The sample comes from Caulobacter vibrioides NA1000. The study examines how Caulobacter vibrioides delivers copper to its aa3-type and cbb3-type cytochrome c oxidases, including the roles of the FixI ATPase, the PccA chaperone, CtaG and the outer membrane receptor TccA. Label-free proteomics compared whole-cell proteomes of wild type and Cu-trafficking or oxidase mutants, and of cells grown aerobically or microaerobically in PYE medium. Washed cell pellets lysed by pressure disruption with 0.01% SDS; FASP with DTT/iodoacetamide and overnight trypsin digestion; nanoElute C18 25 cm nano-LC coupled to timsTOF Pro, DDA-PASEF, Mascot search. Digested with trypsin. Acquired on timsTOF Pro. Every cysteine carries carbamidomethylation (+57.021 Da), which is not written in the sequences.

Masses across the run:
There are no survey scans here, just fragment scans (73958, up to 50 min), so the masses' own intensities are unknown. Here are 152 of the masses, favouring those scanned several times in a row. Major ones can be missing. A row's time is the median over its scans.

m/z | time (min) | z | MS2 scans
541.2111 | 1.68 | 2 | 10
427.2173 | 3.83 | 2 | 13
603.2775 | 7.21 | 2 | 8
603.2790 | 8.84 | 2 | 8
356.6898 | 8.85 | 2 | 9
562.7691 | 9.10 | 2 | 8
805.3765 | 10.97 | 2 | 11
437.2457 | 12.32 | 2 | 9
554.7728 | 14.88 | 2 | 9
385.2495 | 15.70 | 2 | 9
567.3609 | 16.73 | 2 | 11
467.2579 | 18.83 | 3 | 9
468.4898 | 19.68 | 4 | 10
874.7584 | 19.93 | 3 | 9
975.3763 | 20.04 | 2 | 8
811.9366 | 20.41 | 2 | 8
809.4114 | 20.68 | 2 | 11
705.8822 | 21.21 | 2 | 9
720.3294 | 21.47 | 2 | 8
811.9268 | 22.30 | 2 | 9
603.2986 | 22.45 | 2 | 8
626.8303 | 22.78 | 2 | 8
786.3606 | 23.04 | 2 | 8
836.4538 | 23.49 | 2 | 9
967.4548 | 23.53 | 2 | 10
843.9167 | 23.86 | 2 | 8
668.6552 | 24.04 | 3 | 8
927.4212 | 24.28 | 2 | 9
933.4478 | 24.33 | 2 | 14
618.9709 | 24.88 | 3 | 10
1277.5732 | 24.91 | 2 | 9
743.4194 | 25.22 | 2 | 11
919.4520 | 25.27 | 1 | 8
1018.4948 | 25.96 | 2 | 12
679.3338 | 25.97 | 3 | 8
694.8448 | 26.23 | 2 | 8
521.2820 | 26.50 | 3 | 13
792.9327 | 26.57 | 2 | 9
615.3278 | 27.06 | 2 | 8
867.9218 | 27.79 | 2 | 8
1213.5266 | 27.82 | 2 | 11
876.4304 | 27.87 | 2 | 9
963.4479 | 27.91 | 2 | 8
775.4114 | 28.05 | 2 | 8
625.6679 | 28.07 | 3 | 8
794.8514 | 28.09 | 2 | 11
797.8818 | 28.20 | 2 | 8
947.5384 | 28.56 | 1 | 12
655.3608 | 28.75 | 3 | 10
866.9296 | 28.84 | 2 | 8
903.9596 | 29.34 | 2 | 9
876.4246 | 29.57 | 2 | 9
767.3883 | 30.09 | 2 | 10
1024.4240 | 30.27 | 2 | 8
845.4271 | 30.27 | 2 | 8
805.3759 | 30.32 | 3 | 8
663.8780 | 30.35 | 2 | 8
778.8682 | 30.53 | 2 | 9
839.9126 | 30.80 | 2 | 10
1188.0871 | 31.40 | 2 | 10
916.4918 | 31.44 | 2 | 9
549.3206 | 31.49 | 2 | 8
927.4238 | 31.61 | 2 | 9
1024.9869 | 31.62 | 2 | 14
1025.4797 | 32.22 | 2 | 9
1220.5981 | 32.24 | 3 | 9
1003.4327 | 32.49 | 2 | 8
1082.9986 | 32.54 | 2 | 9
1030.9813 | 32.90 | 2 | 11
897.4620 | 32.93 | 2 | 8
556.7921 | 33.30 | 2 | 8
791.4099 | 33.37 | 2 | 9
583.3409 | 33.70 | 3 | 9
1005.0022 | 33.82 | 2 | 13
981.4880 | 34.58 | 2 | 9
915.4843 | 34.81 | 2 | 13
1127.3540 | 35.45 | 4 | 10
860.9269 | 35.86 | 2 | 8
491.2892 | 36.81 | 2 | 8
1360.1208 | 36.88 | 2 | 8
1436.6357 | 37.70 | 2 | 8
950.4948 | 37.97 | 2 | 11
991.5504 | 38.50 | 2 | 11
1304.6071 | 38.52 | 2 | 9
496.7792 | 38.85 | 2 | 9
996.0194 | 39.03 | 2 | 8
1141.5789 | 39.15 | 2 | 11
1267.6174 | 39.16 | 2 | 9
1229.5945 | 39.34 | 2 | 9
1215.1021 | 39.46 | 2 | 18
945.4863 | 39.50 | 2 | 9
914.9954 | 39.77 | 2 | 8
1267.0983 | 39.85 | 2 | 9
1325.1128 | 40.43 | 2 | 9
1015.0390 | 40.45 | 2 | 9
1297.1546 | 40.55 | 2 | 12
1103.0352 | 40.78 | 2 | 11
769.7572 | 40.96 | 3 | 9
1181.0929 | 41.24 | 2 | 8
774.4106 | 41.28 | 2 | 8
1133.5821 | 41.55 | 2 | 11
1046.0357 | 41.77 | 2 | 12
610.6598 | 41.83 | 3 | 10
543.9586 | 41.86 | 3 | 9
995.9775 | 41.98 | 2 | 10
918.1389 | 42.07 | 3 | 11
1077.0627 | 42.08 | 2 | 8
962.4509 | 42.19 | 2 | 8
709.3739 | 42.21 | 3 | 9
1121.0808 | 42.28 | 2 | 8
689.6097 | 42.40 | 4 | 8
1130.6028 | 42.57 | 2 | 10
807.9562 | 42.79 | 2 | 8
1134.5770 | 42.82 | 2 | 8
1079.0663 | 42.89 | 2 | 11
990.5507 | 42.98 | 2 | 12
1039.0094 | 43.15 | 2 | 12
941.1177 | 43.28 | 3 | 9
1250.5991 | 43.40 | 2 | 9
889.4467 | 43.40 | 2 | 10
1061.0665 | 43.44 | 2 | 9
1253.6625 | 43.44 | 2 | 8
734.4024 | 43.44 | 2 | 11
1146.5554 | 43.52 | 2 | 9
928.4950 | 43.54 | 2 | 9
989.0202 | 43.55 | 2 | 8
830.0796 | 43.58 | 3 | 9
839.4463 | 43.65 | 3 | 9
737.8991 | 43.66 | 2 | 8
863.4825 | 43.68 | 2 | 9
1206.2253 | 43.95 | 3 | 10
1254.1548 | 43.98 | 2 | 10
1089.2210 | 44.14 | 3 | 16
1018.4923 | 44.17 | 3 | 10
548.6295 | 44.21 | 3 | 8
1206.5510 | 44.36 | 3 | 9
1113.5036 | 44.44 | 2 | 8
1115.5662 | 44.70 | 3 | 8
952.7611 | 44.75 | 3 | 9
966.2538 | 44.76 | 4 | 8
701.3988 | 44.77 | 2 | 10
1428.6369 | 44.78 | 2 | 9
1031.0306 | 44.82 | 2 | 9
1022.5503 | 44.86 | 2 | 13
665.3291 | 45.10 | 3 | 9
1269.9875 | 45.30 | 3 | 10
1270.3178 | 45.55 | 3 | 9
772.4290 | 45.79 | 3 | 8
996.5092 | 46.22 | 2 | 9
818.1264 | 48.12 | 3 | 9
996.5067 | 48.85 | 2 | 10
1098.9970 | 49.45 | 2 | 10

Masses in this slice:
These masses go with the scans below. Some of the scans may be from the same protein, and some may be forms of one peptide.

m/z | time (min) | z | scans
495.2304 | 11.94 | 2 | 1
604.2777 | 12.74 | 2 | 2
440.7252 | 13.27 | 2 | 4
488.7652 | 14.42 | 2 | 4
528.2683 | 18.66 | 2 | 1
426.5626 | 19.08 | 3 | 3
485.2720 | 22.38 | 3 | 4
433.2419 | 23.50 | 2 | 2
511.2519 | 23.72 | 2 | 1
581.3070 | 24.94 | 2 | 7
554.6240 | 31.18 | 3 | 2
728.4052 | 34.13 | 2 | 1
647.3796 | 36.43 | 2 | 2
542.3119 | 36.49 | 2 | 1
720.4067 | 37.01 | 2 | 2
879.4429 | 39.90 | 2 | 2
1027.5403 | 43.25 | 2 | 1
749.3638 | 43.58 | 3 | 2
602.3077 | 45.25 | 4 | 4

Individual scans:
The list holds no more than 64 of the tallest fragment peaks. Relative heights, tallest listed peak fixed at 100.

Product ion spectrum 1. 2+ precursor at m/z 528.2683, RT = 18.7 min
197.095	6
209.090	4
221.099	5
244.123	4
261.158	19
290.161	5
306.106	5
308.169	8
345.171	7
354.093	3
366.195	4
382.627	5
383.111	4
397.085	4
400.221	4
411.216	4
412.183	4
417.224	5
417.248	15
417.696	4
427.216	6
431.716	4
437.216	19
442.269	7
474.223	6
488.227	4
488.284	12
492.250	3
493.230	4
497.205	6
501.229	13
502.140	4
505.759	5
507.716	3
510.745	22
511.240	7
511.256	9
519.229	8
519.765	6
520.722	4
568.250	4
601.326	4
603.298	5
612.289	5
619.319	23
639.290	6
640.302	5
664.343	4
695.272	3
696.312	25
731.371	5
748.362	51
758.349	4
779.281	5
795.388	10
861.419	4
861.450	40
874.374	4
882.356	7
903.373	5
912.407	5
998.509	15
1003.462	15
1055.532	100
What each peak is: 261.158 y2 | 417.248 y4 | 488.284 y5 | 619.319 y6 | 748.362 y7 | 861.450 y8 | 998.509 y9 | 308.169 b3 | 437.216 b4 | 568.250 b5 | 639.290 b6 | 696.312 b7 | 795.388 b8 | 400.221 y4-NH3 | 290.161 b3-H2O | 519.765 precursor-NH3++ | 1055.532 precursor
Leading candidate: GHLEMAGVNK, 99%
Source protein: DNA-directed RNA polymerase subunit beta (rpoB, B8GZW7)

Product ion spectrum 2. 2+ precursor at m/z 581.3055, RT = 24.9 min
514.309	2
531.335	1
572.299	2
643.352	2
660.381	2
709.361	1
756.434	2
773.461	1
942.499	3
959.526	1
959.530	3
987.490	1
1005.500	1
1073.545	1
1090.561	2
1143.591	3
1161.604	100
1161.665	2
What each peak is: 531.335 y4 | 660.381 y5 | 773.461 y6 | 959.526 y8 | 1090.561 y9 | 987.490 b9 | 514.309 y4-NH3 | 643.352 y5-NH3 | 756.434 y6-NH3 | 942.499 y8-NH3 | 1073.545 y9-NH3 | 572.299 precursor-H2O++ | 1161.604 precursor
Leading candidate: AMGELESLRR, 90%
Source protein: DNA-directed RNA polymerase subunit beta (rpoB, B8GZW7)

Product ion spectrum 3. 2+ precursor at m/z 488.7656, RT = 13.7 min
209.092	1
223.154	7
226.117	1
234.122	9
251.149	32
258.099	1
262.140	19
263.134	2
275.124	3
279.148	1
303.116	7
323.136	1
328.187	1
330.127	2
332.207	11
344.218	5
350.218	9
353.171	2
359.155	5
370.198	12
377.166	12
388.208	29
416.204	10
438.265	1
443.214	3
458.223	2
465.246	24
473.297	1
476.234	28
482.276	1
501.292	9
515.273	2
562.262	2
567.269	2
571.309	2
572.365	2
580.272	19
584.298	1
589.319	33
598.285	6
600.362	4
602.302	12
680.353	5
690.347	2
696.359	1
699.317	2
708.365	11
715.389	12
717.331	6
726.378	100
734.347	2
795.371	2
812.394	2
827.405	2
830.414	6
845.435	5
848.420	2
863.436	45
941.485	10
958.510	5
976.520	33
What each peak is: 262.140 y2 | 377.166 y3 | 476.234 y4 | 589.319 y5 | 726.378 y6 | 863.436 y7 | 251.149 b2 | 388.208 b3 | 501.292 b4 | 600.362 b5 | 715.389 b6 | 830.414 b7 | 359.155 y3-H2O | 458.223 y4-H2O | 571.309 y5-H2O | 708.365 y6-H2O | 370.198 b3-H2O | 223.154 a2 | 473.297 a4 | 572.365 a5 | 976.520 precursor | 275.124 HH internal | 328.187 LVD internal | 330.127 VDD internal | 350.218 HLV internal | 443.214 LVDD internal | 465.246 HLVD internal
Leading candidate: LHHLVDDK, 99%
Source protein: DNA-directed RNA polymerase subunit beta (rpoB, B8GZW7)

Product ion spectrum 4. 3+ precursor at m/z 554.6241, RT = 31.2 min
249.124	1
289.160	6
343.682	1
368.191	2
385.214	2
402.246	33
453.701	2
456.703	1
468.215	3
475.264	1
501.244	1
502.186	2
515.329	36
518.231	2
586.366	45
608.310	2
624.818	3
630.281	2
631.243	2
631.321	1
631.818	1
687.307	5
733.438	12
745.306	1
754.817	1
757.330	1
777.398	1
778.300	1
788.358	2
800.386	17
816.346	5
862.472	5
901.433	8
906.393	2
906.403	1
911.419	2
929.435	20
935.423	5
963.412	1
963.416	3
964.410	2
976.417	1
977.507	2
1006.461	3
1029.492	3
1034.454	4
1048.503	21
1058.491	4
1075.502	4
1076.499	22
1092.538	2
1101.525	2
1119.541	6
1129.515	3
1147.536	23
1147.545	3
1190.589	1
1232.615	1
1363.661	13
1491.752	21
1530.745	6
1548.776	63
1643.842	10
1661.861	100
What each peak is: 289.160 y2 | 402.246 y3 | 515.329 y4 | 586.366 y5 | 733.438 y6 | 862.472 y7 | 977.507 y8 | 1092.538 y9 | 624.818 y10++ | 1363.661 y11 | 1491.752 y12 | 1548.776 y13 | 800.386 b7 | 929.435 b8 | 1076.499 b9 | 1147.536 b10 | 385.214 y3-NH3 | 1075.502 y9-NH3 | 1530.745 y13-H2O | 911.419 b8-H2O | 456.703 b8-NH3++ | 1058.491 b9-H2O | 1129.515 b10-H2O | 901.433 a8 | 1048.503 a9 | 1119.541 a10 | 1661.861 precursor | 502.186 DRDD internal
Leading candidate: LGKDRDDEFAILNR, 99%
Source protein: DNA-directed RNA polymerase subunit beta (rpoB, B8GZW7)

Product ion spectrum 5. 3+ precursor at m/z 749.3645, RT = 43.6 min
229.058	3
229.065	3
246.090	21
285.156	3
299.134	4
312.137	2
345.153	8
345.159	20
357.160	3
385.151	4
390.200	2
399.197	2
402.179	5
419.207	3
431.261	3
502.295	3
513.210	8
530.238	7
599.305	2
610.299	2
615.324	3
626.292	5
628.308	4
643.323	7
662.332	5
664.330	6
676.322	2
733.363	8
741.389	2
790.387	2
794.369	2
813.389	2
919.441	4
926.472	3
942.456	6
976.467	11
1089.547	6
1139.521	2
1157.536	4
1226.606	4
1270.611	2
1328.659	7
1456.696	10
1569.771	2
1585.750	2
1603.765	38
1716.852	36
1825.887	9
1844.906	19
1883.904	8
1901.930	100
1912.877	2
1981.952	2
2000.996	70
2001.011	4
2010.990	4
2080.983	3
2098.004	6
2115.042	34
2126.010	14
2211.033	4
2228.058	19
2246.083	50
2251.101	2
What each peak is: 431.261 y4 | 502.295 y5 | 662.332 y6 | 733.363 y7 | 976.467 y9 | 1089.547 y10 | 1226.606 y11 | 1456.696 y13 | 1603.765 y14 | 1716.852 y15 | 1844.906 y16 | 1901.930 y17 | 2000.996 y18 | 2115.042 y19 | 246.090 b2 | 345.159 b3 | 402.179 b4 | 530.238 b5 | 643.323 b6 | 790.387 b7 | 919.441 b8 | 1157.536 b10 | 1270.611 b11 | 664.330 b12++ | 1585.750 y14-H2O | 1883.904 y17-H2O | 942.456 y17-H2O++ | 2098.004 y19-NH3 | 229.065 b2-NH3 | 385.151 b4-NH3 | 513.210 b5-NH3 | 626.292 b6-NH3 | 1139.521 b10-H2O | 615.324 a6 | 2246.083 precursor | 285.156 VGQ internal | 390.200 IFE internal | 399.197 NVGQ internal
Leading candidate: MNVGQIFETHLGWACANLGK, 99%
Source protein: DNA-directed RNA polymerase subunit beta (rpoB, B8GZW7)

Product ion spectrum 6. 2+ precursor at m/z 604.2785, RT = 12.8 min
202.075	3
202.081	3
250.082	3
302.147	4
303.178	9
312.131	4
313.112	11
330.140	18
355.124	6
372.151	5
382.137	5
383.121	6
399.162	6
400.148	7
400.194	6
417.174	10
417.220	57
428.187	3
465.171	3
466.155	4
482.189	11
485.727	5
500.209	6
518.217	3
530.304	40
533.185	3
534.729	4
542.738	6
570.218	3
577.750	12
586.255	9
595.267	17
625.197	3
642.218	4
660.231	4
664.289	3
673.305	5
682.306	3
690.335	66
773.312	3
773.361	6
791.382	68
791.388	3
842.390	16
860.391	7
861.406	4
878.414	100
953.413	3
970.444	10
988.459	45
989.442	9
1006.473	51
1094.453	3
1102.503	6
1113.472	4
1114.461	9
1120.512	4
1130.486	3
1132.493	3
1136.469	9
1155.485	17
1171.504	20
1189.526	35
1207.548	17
What each peak is: 303.178 y2 | 417.220 y3 | 530.304 y4 | 690.335 y5 | 791.382 y6 | 878.414 y7 | 1006.473 y8 | 1120.512 y9 | 202.081 b2 | 330.140 b3 | 417.174 b4 | 518.217 b5 | 400.194 y3-NH3 | 673.305 y5-NH3 | 988.459 y8-H2O | 989.442 y8-NH3 | 1102.503 y9-H2O | 312.131 b3-H2O | 313.112 b3-NH3 | 399.162 b4-H2O | 400.148 b4-NH3 | 500.209 b5-H2O | 302.147 a3 | 595.267 precursor-H2O++ | 1207.548 precursor
Leading candidate: SNQSTCINQR, 99%
Source protein: DNA-directed RNA polymerase subunit beta (rpoB, B8GZW7)

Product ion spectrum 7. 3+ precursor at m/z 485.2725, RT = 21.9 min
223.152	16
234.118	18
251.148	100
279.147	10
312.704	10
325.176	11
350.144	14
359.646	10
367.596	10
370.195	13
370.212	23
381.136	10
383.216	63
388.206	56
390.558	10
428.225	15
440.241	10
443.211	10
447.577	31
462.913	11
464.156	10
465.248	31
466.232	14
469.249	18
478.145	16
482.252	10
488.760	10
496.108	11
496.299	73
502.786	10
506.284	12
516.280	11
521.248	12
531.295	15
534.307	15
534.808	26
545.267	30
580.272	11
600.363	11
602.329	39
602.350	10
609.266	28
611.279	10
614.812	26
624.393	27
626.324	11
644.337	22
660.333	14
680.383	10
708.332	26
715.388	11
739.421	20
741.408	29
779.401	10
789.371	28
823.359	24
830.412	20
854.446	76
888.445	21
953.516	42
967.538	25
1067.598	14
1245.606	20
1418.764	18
Against scan 3, the neutral mass is about 477.28 Da heavier. The peaks in common include scan 3's b2, b3, b5, b6 and b7. Shifted by that mass: scan 3's y2 to 739.421 (y6 here), y3 to 854.446 (y7 here), y4 to 953.516 (y8 here).
What each peak is: 383.216 y3 | 496.299 y4 | 624.393 y5 | 312.704 y5++ | 739.421 y6 | 370.212 y6++ | 854.446 y7 | 953.516 y8 | 602.329 y10++ | 447.577 y11+++ | 251.148 b2 | 388.206 b3 | 600.363 b5 | 715.388 b6 | 830.412 b7 | 370.195 b3-H2O | 223.152 a2 | 443.211 LVDD internal | 465.248 HLVD internal
Leading candidate: LHHLVDDKIHAR, 99%
Source protein: DNA-directed RNA polymerase subunit beta (rpoB, B8GZW7)

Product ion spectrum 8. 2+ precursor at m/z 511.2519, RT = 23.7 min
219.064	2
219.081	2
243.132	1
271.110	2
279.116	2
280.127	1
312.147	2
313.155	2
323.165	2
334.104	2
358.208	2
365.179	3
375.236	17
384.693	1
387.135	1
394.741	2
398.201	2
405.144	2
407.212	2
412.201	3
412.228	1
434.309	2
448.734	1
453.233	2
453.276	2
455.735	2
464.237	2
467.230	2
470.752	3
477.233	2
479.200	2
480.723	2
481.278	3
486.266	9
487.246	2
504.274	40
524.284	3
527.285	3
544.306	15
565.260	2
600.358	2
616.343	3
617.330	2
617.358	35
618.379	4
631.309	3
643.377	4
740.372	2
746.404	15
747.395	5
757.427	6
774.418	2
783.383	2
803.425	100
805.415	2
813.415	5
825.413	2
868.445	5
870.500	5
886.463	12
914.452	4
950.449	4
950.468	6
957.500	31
What each peak is: 375.236 y3 | 504.274 y4 | 617.358 y5 | 746.404 y6 | 803.425 y7 | 950.468 y8 | 219.081 b2 | 405.144 b4 | 358.208 y3-NH3 | 486.266 y4-H2O | 487.246 y4-NH3 | 886.463 y8-CH4SO | 467.230 y8-NH3++ | 387.135 b4-H2O | 243.132 EL internal
Leading candidate: AM[+15.9949]GELESLR, 99%
Source protein: DNA-directed RNA polymerase subunit beta (rpoB, B8GZW7)

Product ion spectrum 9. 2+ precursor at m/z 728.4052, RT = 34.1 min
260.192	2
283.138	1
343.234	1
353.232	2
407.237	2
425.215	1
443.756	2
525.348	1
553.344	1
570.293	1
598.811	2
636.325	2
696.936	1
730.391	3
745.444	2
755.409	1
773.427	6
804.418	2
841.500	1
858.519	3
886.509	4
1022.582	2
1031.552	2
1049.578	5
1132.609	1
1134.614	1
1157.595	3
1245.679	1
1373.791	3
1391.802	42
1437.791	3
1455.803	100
What each peak is: 260.192 y2 | 407.237 y3 | 570.293 y4 | 353.232 b3 | 553.344 b5 | 773.427 b7 | 886.509 b8 | 443.756 b8++ | 1049.578 b9 | 598.811 b10++ | 343.234 y3-CH4SO | 755.409 b7-H2O | 1031.552 b9-H2O | 1132.609 b10-CH4SO | 525.348 a5 | 858.519 a8 | 1455.803 precursor
Leading candidate: RPVTVGYIYM[+15.9949]LK, 90%
Source protein: DNA-directed RNA polymerase subunit beta (rpoB, B8GZW7)

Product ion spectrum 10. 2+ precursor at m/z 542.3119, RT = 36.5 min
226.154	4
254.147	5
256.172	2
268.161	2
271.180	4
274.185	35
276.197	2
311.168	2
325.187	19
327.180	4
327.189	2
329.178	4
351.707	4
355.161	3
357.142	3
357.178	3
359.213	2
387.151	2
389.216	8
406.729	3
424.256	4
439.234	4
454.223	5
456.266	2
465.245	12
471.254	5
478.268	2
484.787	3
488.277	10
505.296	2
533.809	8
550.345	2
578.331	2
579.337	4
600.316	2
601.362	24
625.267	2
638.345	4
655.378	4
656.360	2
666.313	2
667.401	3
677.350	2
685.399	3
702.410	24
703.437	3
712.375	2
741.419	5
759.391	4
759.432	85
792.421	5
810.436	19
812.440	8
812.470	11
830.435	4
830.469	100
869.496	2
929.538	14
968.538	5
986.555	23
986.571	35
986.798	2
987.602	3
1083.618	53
What each peak is: 274.185 y2 | 389.216 y3 | 488.277 y4 | 601.362 y5 | 702.410 y6 | 351.707 y6++ | 759.432 y7 | 830.469 y8 | 929.538 y9 | 986.555 y10 | 254.147 b3 | 325.187 b4 | 810.436 b9 | 471.254 y4-NH3 | 741.419 y7-H2O | 812.470 y8-H2O | 406.729 y8-H2O++ | 456.266 y9-H2O++ | 968.538 y10-H2O | 465.245 b6-H2O | 578.331 b7-H2O | 792.421 b9-H2O | 226.154 a3 | 329.178 VAGT internal
Leading candidate: PGVAGTIVDVR, 99%
Source protein: DNA-directed RNA polymerase subunit beta (rpoB, B8GZW7)

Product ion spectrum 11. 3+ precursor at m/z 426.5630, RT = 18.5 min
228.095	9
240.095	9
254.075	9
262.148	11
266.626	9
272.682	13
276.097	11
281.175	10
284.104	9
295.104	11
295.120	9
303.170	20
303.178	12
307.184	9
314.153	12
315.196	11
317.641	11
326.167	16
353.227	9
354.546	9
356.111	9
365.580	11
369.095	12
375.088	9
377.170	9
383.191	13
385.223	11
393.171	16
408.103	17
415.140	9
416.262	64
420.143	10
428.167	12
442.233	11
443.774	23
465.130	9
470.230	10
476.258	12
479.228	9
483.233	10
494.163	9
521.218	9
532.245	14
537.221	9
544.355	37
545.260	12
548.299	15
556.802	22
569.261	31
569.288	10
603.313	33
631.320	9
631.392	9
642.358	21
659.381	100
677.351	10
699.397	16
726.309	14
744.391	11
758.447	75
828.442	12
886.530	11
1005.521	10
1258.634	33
What each peak is: 303.178 y2 | 416.262 y3 | 544.355 y4 | 272.682 y4++ | 659.381 y5 | 758.447 y6 | 886.530 y7 | 443.774 y7++ | 642.358 y5-NH3 | 556.802 y9-H2O++
Leading candidate: FEDKVDKLQR, 90%
Source protein: DNA-directed RNA polymerase subunit beta (rpoB, B8GZW7)

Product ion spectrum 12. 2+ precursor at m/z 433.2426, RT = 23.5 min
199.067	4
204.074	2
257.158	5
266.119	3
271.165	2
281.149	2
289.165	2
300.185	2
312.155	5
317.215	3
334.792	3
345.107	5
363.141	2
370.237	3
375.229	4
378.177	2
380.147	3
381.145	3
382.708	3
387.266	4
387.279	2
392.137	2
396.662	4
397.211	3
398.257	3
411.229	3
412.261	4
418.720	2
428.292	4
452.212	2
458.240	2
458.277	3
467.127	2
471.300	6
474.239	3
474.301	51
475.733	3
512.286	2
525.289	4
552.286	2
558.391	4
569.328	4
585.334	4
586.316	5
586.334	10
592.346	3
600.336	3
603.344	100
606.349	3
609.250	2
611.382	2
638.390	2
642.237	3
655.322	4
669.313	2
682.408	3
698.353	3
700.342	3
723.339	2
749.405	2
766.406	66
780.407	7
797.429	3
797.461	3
What each peak is: 387.266 y3 | 474.301 y4 | 603.344 y5 | 766.406 y6 | 257.158 y2-NH3 | 585.334 y5-H2O | 586.316 y5-NH3 | 380.147 YES internal
Leading candidate: VYESIVR, 98%
Source protein: DNA-directed RNA polymerase subunit beta (rpoB, B8GZW7)

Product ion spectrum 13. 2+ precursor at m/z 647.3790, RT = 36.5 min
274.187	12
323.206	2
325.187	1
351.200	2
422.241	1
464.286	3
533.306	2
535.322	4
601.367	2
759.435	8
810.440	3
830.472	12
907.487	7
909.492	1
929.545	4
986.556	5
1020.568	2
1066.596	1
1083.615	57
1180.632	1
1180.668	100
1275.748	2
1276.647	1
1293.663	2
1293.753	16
Compared with scan 10, this peptide measures about 210.13 Da heavier. Recurring here: scan 10's y2, y5, y7, y8, y9 and y10. Moved by the same mass: that scan's b3 to 464.286 (b5 here), b4 to 535.322 (b6 here), b9 to 1020.568 (b11 here).
What each peak is: 274.187 y2 | 601.367 y5 | 759.435 y7 | 830.472 y8 | 929.545 y9 | 986.556 y10 | 1083.615 y11 | 1180.668 y12 | 464.286 b5 | 535.322 b6 | 1020.568 b11 | 1066.596 y11-NH3 | 533.306 y11-H2O++ | 1293.753 precursor | 325.187 PGVA internal | 351.200 PPGV internal | 422.241 PPGVA internal
Leading candidate: LPPGVAGTIVDVR, 99%
Source protein: DNA-directed RNA polymerase subunit beta (rpoB, B8GZW7)

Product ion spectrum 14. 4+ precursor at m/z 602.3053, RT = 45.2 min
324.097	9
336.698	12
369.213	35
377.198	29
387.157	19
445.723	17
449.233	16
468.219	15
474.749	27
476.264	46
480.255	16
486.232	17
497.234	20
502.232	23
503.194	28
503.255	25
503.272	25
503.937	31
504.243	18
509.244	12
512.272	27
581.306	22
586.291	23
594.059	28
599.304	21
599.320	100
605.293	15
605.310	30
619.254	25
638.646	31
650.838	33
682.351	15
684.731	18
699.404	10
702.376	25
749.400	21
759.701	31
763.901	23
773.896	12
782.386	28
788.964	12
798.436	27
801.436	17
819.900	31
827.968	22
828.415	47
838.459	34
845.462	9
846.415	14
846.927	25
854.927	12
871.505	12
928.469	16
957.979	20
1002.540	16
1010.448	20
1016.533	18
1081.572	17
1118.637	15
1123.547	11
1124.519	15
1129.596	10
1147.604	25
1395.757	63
What each peak is: 377.198 y3 | 476.264 y4 | 605.310 y5 | 1010.448 y8 | 1123.547 y9 | 854.927 y14++ | 599.320 b5 | 845.462 b7 | 846.415 y14-NH3++ | 581.306 b5-H2O | 828.415 b7-NH3 | 1129.596 b10-NH3 | 486.232 VRDD internal
Leading candidate: IVRDDVFTSIHIEEFEVMAR, 90%
Source protein: DNA-directed RNA polymerase subunit beta (rpoB, B8GZW7)

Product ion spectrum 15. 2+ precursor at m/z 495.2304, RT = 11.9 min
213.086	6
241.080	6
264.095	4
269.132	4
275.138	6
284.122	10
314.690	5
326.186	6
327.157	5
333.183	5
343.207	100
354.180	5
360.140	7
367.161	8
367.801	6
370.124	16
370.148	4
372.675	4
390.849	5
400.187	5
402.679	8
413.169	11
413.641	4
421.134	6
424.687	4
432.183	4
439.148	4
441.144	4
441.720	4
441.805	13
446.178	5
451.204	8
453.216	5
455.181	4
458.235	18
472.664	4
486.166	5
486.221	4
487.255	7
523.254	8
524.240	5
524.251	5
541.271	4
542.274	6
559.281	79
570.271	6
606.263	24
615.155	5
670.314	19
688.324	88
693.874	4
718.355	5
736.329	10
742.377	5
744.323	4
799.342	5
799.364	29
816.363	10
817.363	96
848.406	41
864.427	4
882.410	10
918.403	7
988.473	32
What each peak is: 343.207 y3 | 458.235 y4 | 559.281 y5 | 688.324 y6 | 817.363 y7 | 918.403 y8 | 326.186 y3-NH3 | 541.271 y5-H2O | 670.314 y6-H2O | 799.364 y7-H2O | 400.187 y7-H2O++ | 451.204 y8-NH3++ | 284.122 b3-H2O | 413.169 b4-H2O | 486.221 precursor-H2O++ | 213.086 DP internal | 360.140 TEE internal
Leading candidate: ATEETDPAR, 99%
Source protein: DNA-directed RNA polymerase subunit beta (rpoB, B8GZW7)

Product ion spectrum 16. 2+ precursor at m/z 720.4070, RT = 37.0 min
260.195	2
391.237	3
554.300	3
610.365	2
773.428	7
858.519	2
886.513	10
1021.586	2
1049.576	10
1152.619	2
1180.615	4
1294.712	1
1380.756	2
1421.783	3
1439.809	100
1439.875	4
Compared with scan 9, this peptide measures about 16.00 Da lighter. Shared peaks include that scan's b7, b8, b9 and y2. Moved by the same mass: scan 9's y3 to 391.237, y4 to 554.300.
What each peak is: 260.195 y2 | 391.237 y3 | 554.300 y4 | 610.365 b6 | 773.428 b7 | 886.513 b8 | 1049.576 b9 | 1180.615 b10 | 858.519 a8 | 1021.586 a9 | 1152.619 a10 | 1439.809 precursor
Leading candidate: RPVTVGYIYMLK, 90%
Source protein: DNA-directed RNA polymerase subunit beta (rpoB, B8GZW7)

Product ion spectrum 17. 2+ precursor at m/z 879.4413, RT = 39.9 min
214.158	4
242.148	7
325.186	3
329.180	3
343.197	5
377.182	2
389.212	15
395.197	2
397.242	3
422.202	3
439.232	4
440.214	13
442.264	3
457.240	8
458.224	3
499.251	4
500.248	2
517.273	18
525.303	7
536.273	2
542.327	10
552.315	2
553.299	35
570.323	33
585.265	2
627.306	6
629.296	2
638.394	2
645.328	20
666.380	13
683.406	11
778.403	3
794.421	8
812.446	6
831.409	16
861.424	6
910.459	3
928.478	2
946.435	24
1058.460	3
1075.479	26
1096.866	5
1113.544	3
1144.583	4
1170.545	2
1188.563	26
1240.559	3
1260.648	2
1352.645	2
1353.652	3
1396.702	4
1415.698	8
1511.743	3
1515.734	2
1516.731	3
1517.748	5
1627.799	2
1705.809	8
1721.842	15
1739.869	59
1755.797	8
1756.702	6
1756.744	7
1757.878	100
What each peak is: 389.212 y4 | 517.273 y5 | 645.328 y6 | 831.409 y7 | 946.435 y8 | 1075.479 y9 | 1188.563 y10 | 1415.698 y12 | 1516.731 y13 | 242.148 b2 | 343.197 b3 | 457.240 b4 | 570.323 b5 | 683.406 b6 | 812.446 b7 | 1113.544 b9 | 500.248 y5-NH3 | 1058.460 y9-NH3 | 1170.545 y10-H2O | 325.186 b3-H2O | 439.232 b4-H2O | 440.214 b4-NH3 | 552.315 b5-H2O | 553.299 b5-NH3 | 666.380 b6-NH3 | 910.459 b8-NH3 | 1352.645 b11-NH3 | 214.158 a2 | 542.327 a5 | 1757.878 precursor | 329.180 ITN internal | 442.264 ITNL internal | 1353.652 b11-NH3 M+1
Leading candidate: QITNLLEDWQQGGQK, 99%
Source protein: DNA-directed RNA polymerase subunit beta (rpoB, B8GZW7)

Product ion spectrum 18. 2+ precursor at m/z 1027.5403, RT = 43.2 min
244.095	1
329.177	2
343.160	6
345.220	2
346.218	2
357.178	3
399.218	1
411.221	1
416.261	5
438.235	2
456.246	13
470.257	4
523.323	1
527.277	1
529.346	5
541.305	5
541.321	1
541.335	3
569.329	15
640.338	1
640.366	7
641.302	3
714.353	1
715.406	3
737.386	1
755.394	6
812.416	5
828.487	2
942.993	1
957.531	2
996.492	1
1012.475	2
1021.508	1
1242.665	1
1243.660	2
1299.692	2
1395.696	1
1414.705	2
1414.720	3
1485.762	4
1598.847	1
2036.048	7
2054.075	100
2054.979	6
What each peak is: 345.220 y3 | 416.261 y4 | 529.346 y5 | 715.406 y7 | 828.487 y8 | 957.531 y9 | 1242.665 y12 | 1299.692 y13 | 1414.720 y14 | 1485.762 y15 | 1598.847 y16 | 343.160 b4 | 456.246 b5 | 569.329 b6 | 640.366 b7 | 755.394 b8 | 812.416 b9 | 996.492 b11 | 438.235 b5-H2O | 737.386 b8-H2O | 541.335 a6 | 2054.075 precursor | 357.178 AGDI internal | 1243.660 y12 M+1
Leading candidate: VAGDIIADGPSTELGELALGR, 99%
Source protein: DNA-directed RNA polymerase subunit beta (rpoB, B8GZW7)

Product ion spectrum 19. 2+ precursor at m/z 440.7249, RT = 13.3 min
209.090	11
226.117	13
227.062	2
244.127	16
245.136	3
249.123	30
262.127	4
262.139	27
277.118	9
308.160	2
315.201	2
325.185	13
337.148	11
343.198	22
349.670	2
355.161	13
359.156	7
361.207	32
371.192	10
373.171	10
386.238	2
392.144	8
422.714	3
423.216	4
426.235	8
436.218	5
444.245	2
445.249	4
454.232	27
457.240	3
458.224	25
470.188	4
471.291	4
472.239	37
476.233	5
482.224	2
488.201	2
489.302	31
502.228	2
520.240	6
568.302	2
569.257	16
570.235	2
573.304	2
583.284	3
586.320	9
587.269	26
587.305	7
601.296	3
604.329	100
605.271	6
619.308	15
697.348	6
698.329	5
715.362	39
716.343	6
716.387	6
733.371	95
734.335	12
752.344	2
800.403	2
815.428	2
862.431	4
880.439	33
What each peak is: 262.139 y2 | 361.207 y3 | 489.302 y4 | 604.329 y5 | 733.371 y6 | 277.118 b2 | 392.144 b3 | 520.240 b4 | 619.308 b5 | 734.335 b6 | 244.127 y2-H2O | 343.198 y3-H2O | 471.291 y4-H2O | 586.320 y5-H2O | 587.305 y5-NH3 | 715.362 y6-H2O | 716.343 y6-NH3 | 502.228 b4-H2O | 601.296 b5-H2O | 359.156 b6-NH3++ | 249.123 a2 | 880.439 precursor | 355.161 EDK-H2O internal | 373.171 EDK internal | 458.224 DKVD internal | 472.239 EDKV internal
Leading candidate: FEDKVDK, 99%
Source protein: DNA-directed RNA polymerase subunit beta (rpoB, B8GZW7)

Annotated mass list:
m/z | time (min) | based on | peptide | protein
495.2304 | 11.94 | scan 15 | ATEETDPAR | rpoB
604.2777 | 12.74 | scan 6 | SNQSTCINQR | rpoB
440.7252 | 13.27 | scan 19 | FEDKVDK | rpoB
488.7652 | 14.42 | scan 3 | LHHLVDDK | rpoB
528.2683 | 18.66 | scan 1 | GHLEMAGVNK | rpoB
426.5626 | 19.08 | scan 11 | FEDKVDKLQR | rpoB
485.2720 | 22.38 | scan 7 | LHHLVDDKIHAR | rpoB
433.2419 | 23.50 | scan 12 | VYESIVR | rpoB
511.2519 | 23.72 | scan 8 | AM[+15.9949]GELESLR | rpoB
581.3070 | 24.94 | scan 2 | AMGELESLRR | rpoB
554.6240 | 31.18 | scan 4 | LGKDRDDEFAILNR | rpoB
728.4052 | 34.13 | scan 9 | RPVTVGYIYM[+15.9949]LK | rpoB
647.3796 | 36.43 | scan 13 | LPPGVAGTIVDVR | rpoB
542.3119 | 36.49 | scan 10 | PGVAGTIVDVR | rpoB
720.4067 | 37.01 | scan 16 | RPVTVGYIYMLK | rpoB
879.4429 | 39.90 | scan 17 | QITNLLEDWQQGGQK | rpoB
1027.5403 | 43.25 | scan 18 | VAGDIIADGPSTELGELALGR | rpoB
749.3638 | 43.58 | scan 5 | MNVGQIFETHLGWACANLGK | rpoB
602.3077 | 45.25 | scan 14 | IVRDDVFTSIHIEEFEVMAR | rpoB

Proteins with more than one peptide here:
- Scans 1, 2, 3, 4, 5, 6, 7, 8, 9, 10, 11, 12, 13, 14, 15, 16, 17, 18 and 19: 18 peptides of DNA-directed RNA polymerase subunit beta (rpoB, B8GZW7). These scans cover residues 743-751, 765-774, 784-804, 828-847, 926-938, 962-975, 1025-1034, 1047-1056, 1125-1159, 1211-1220, 1237-1260 and 1318-1324 of its 1356 residues.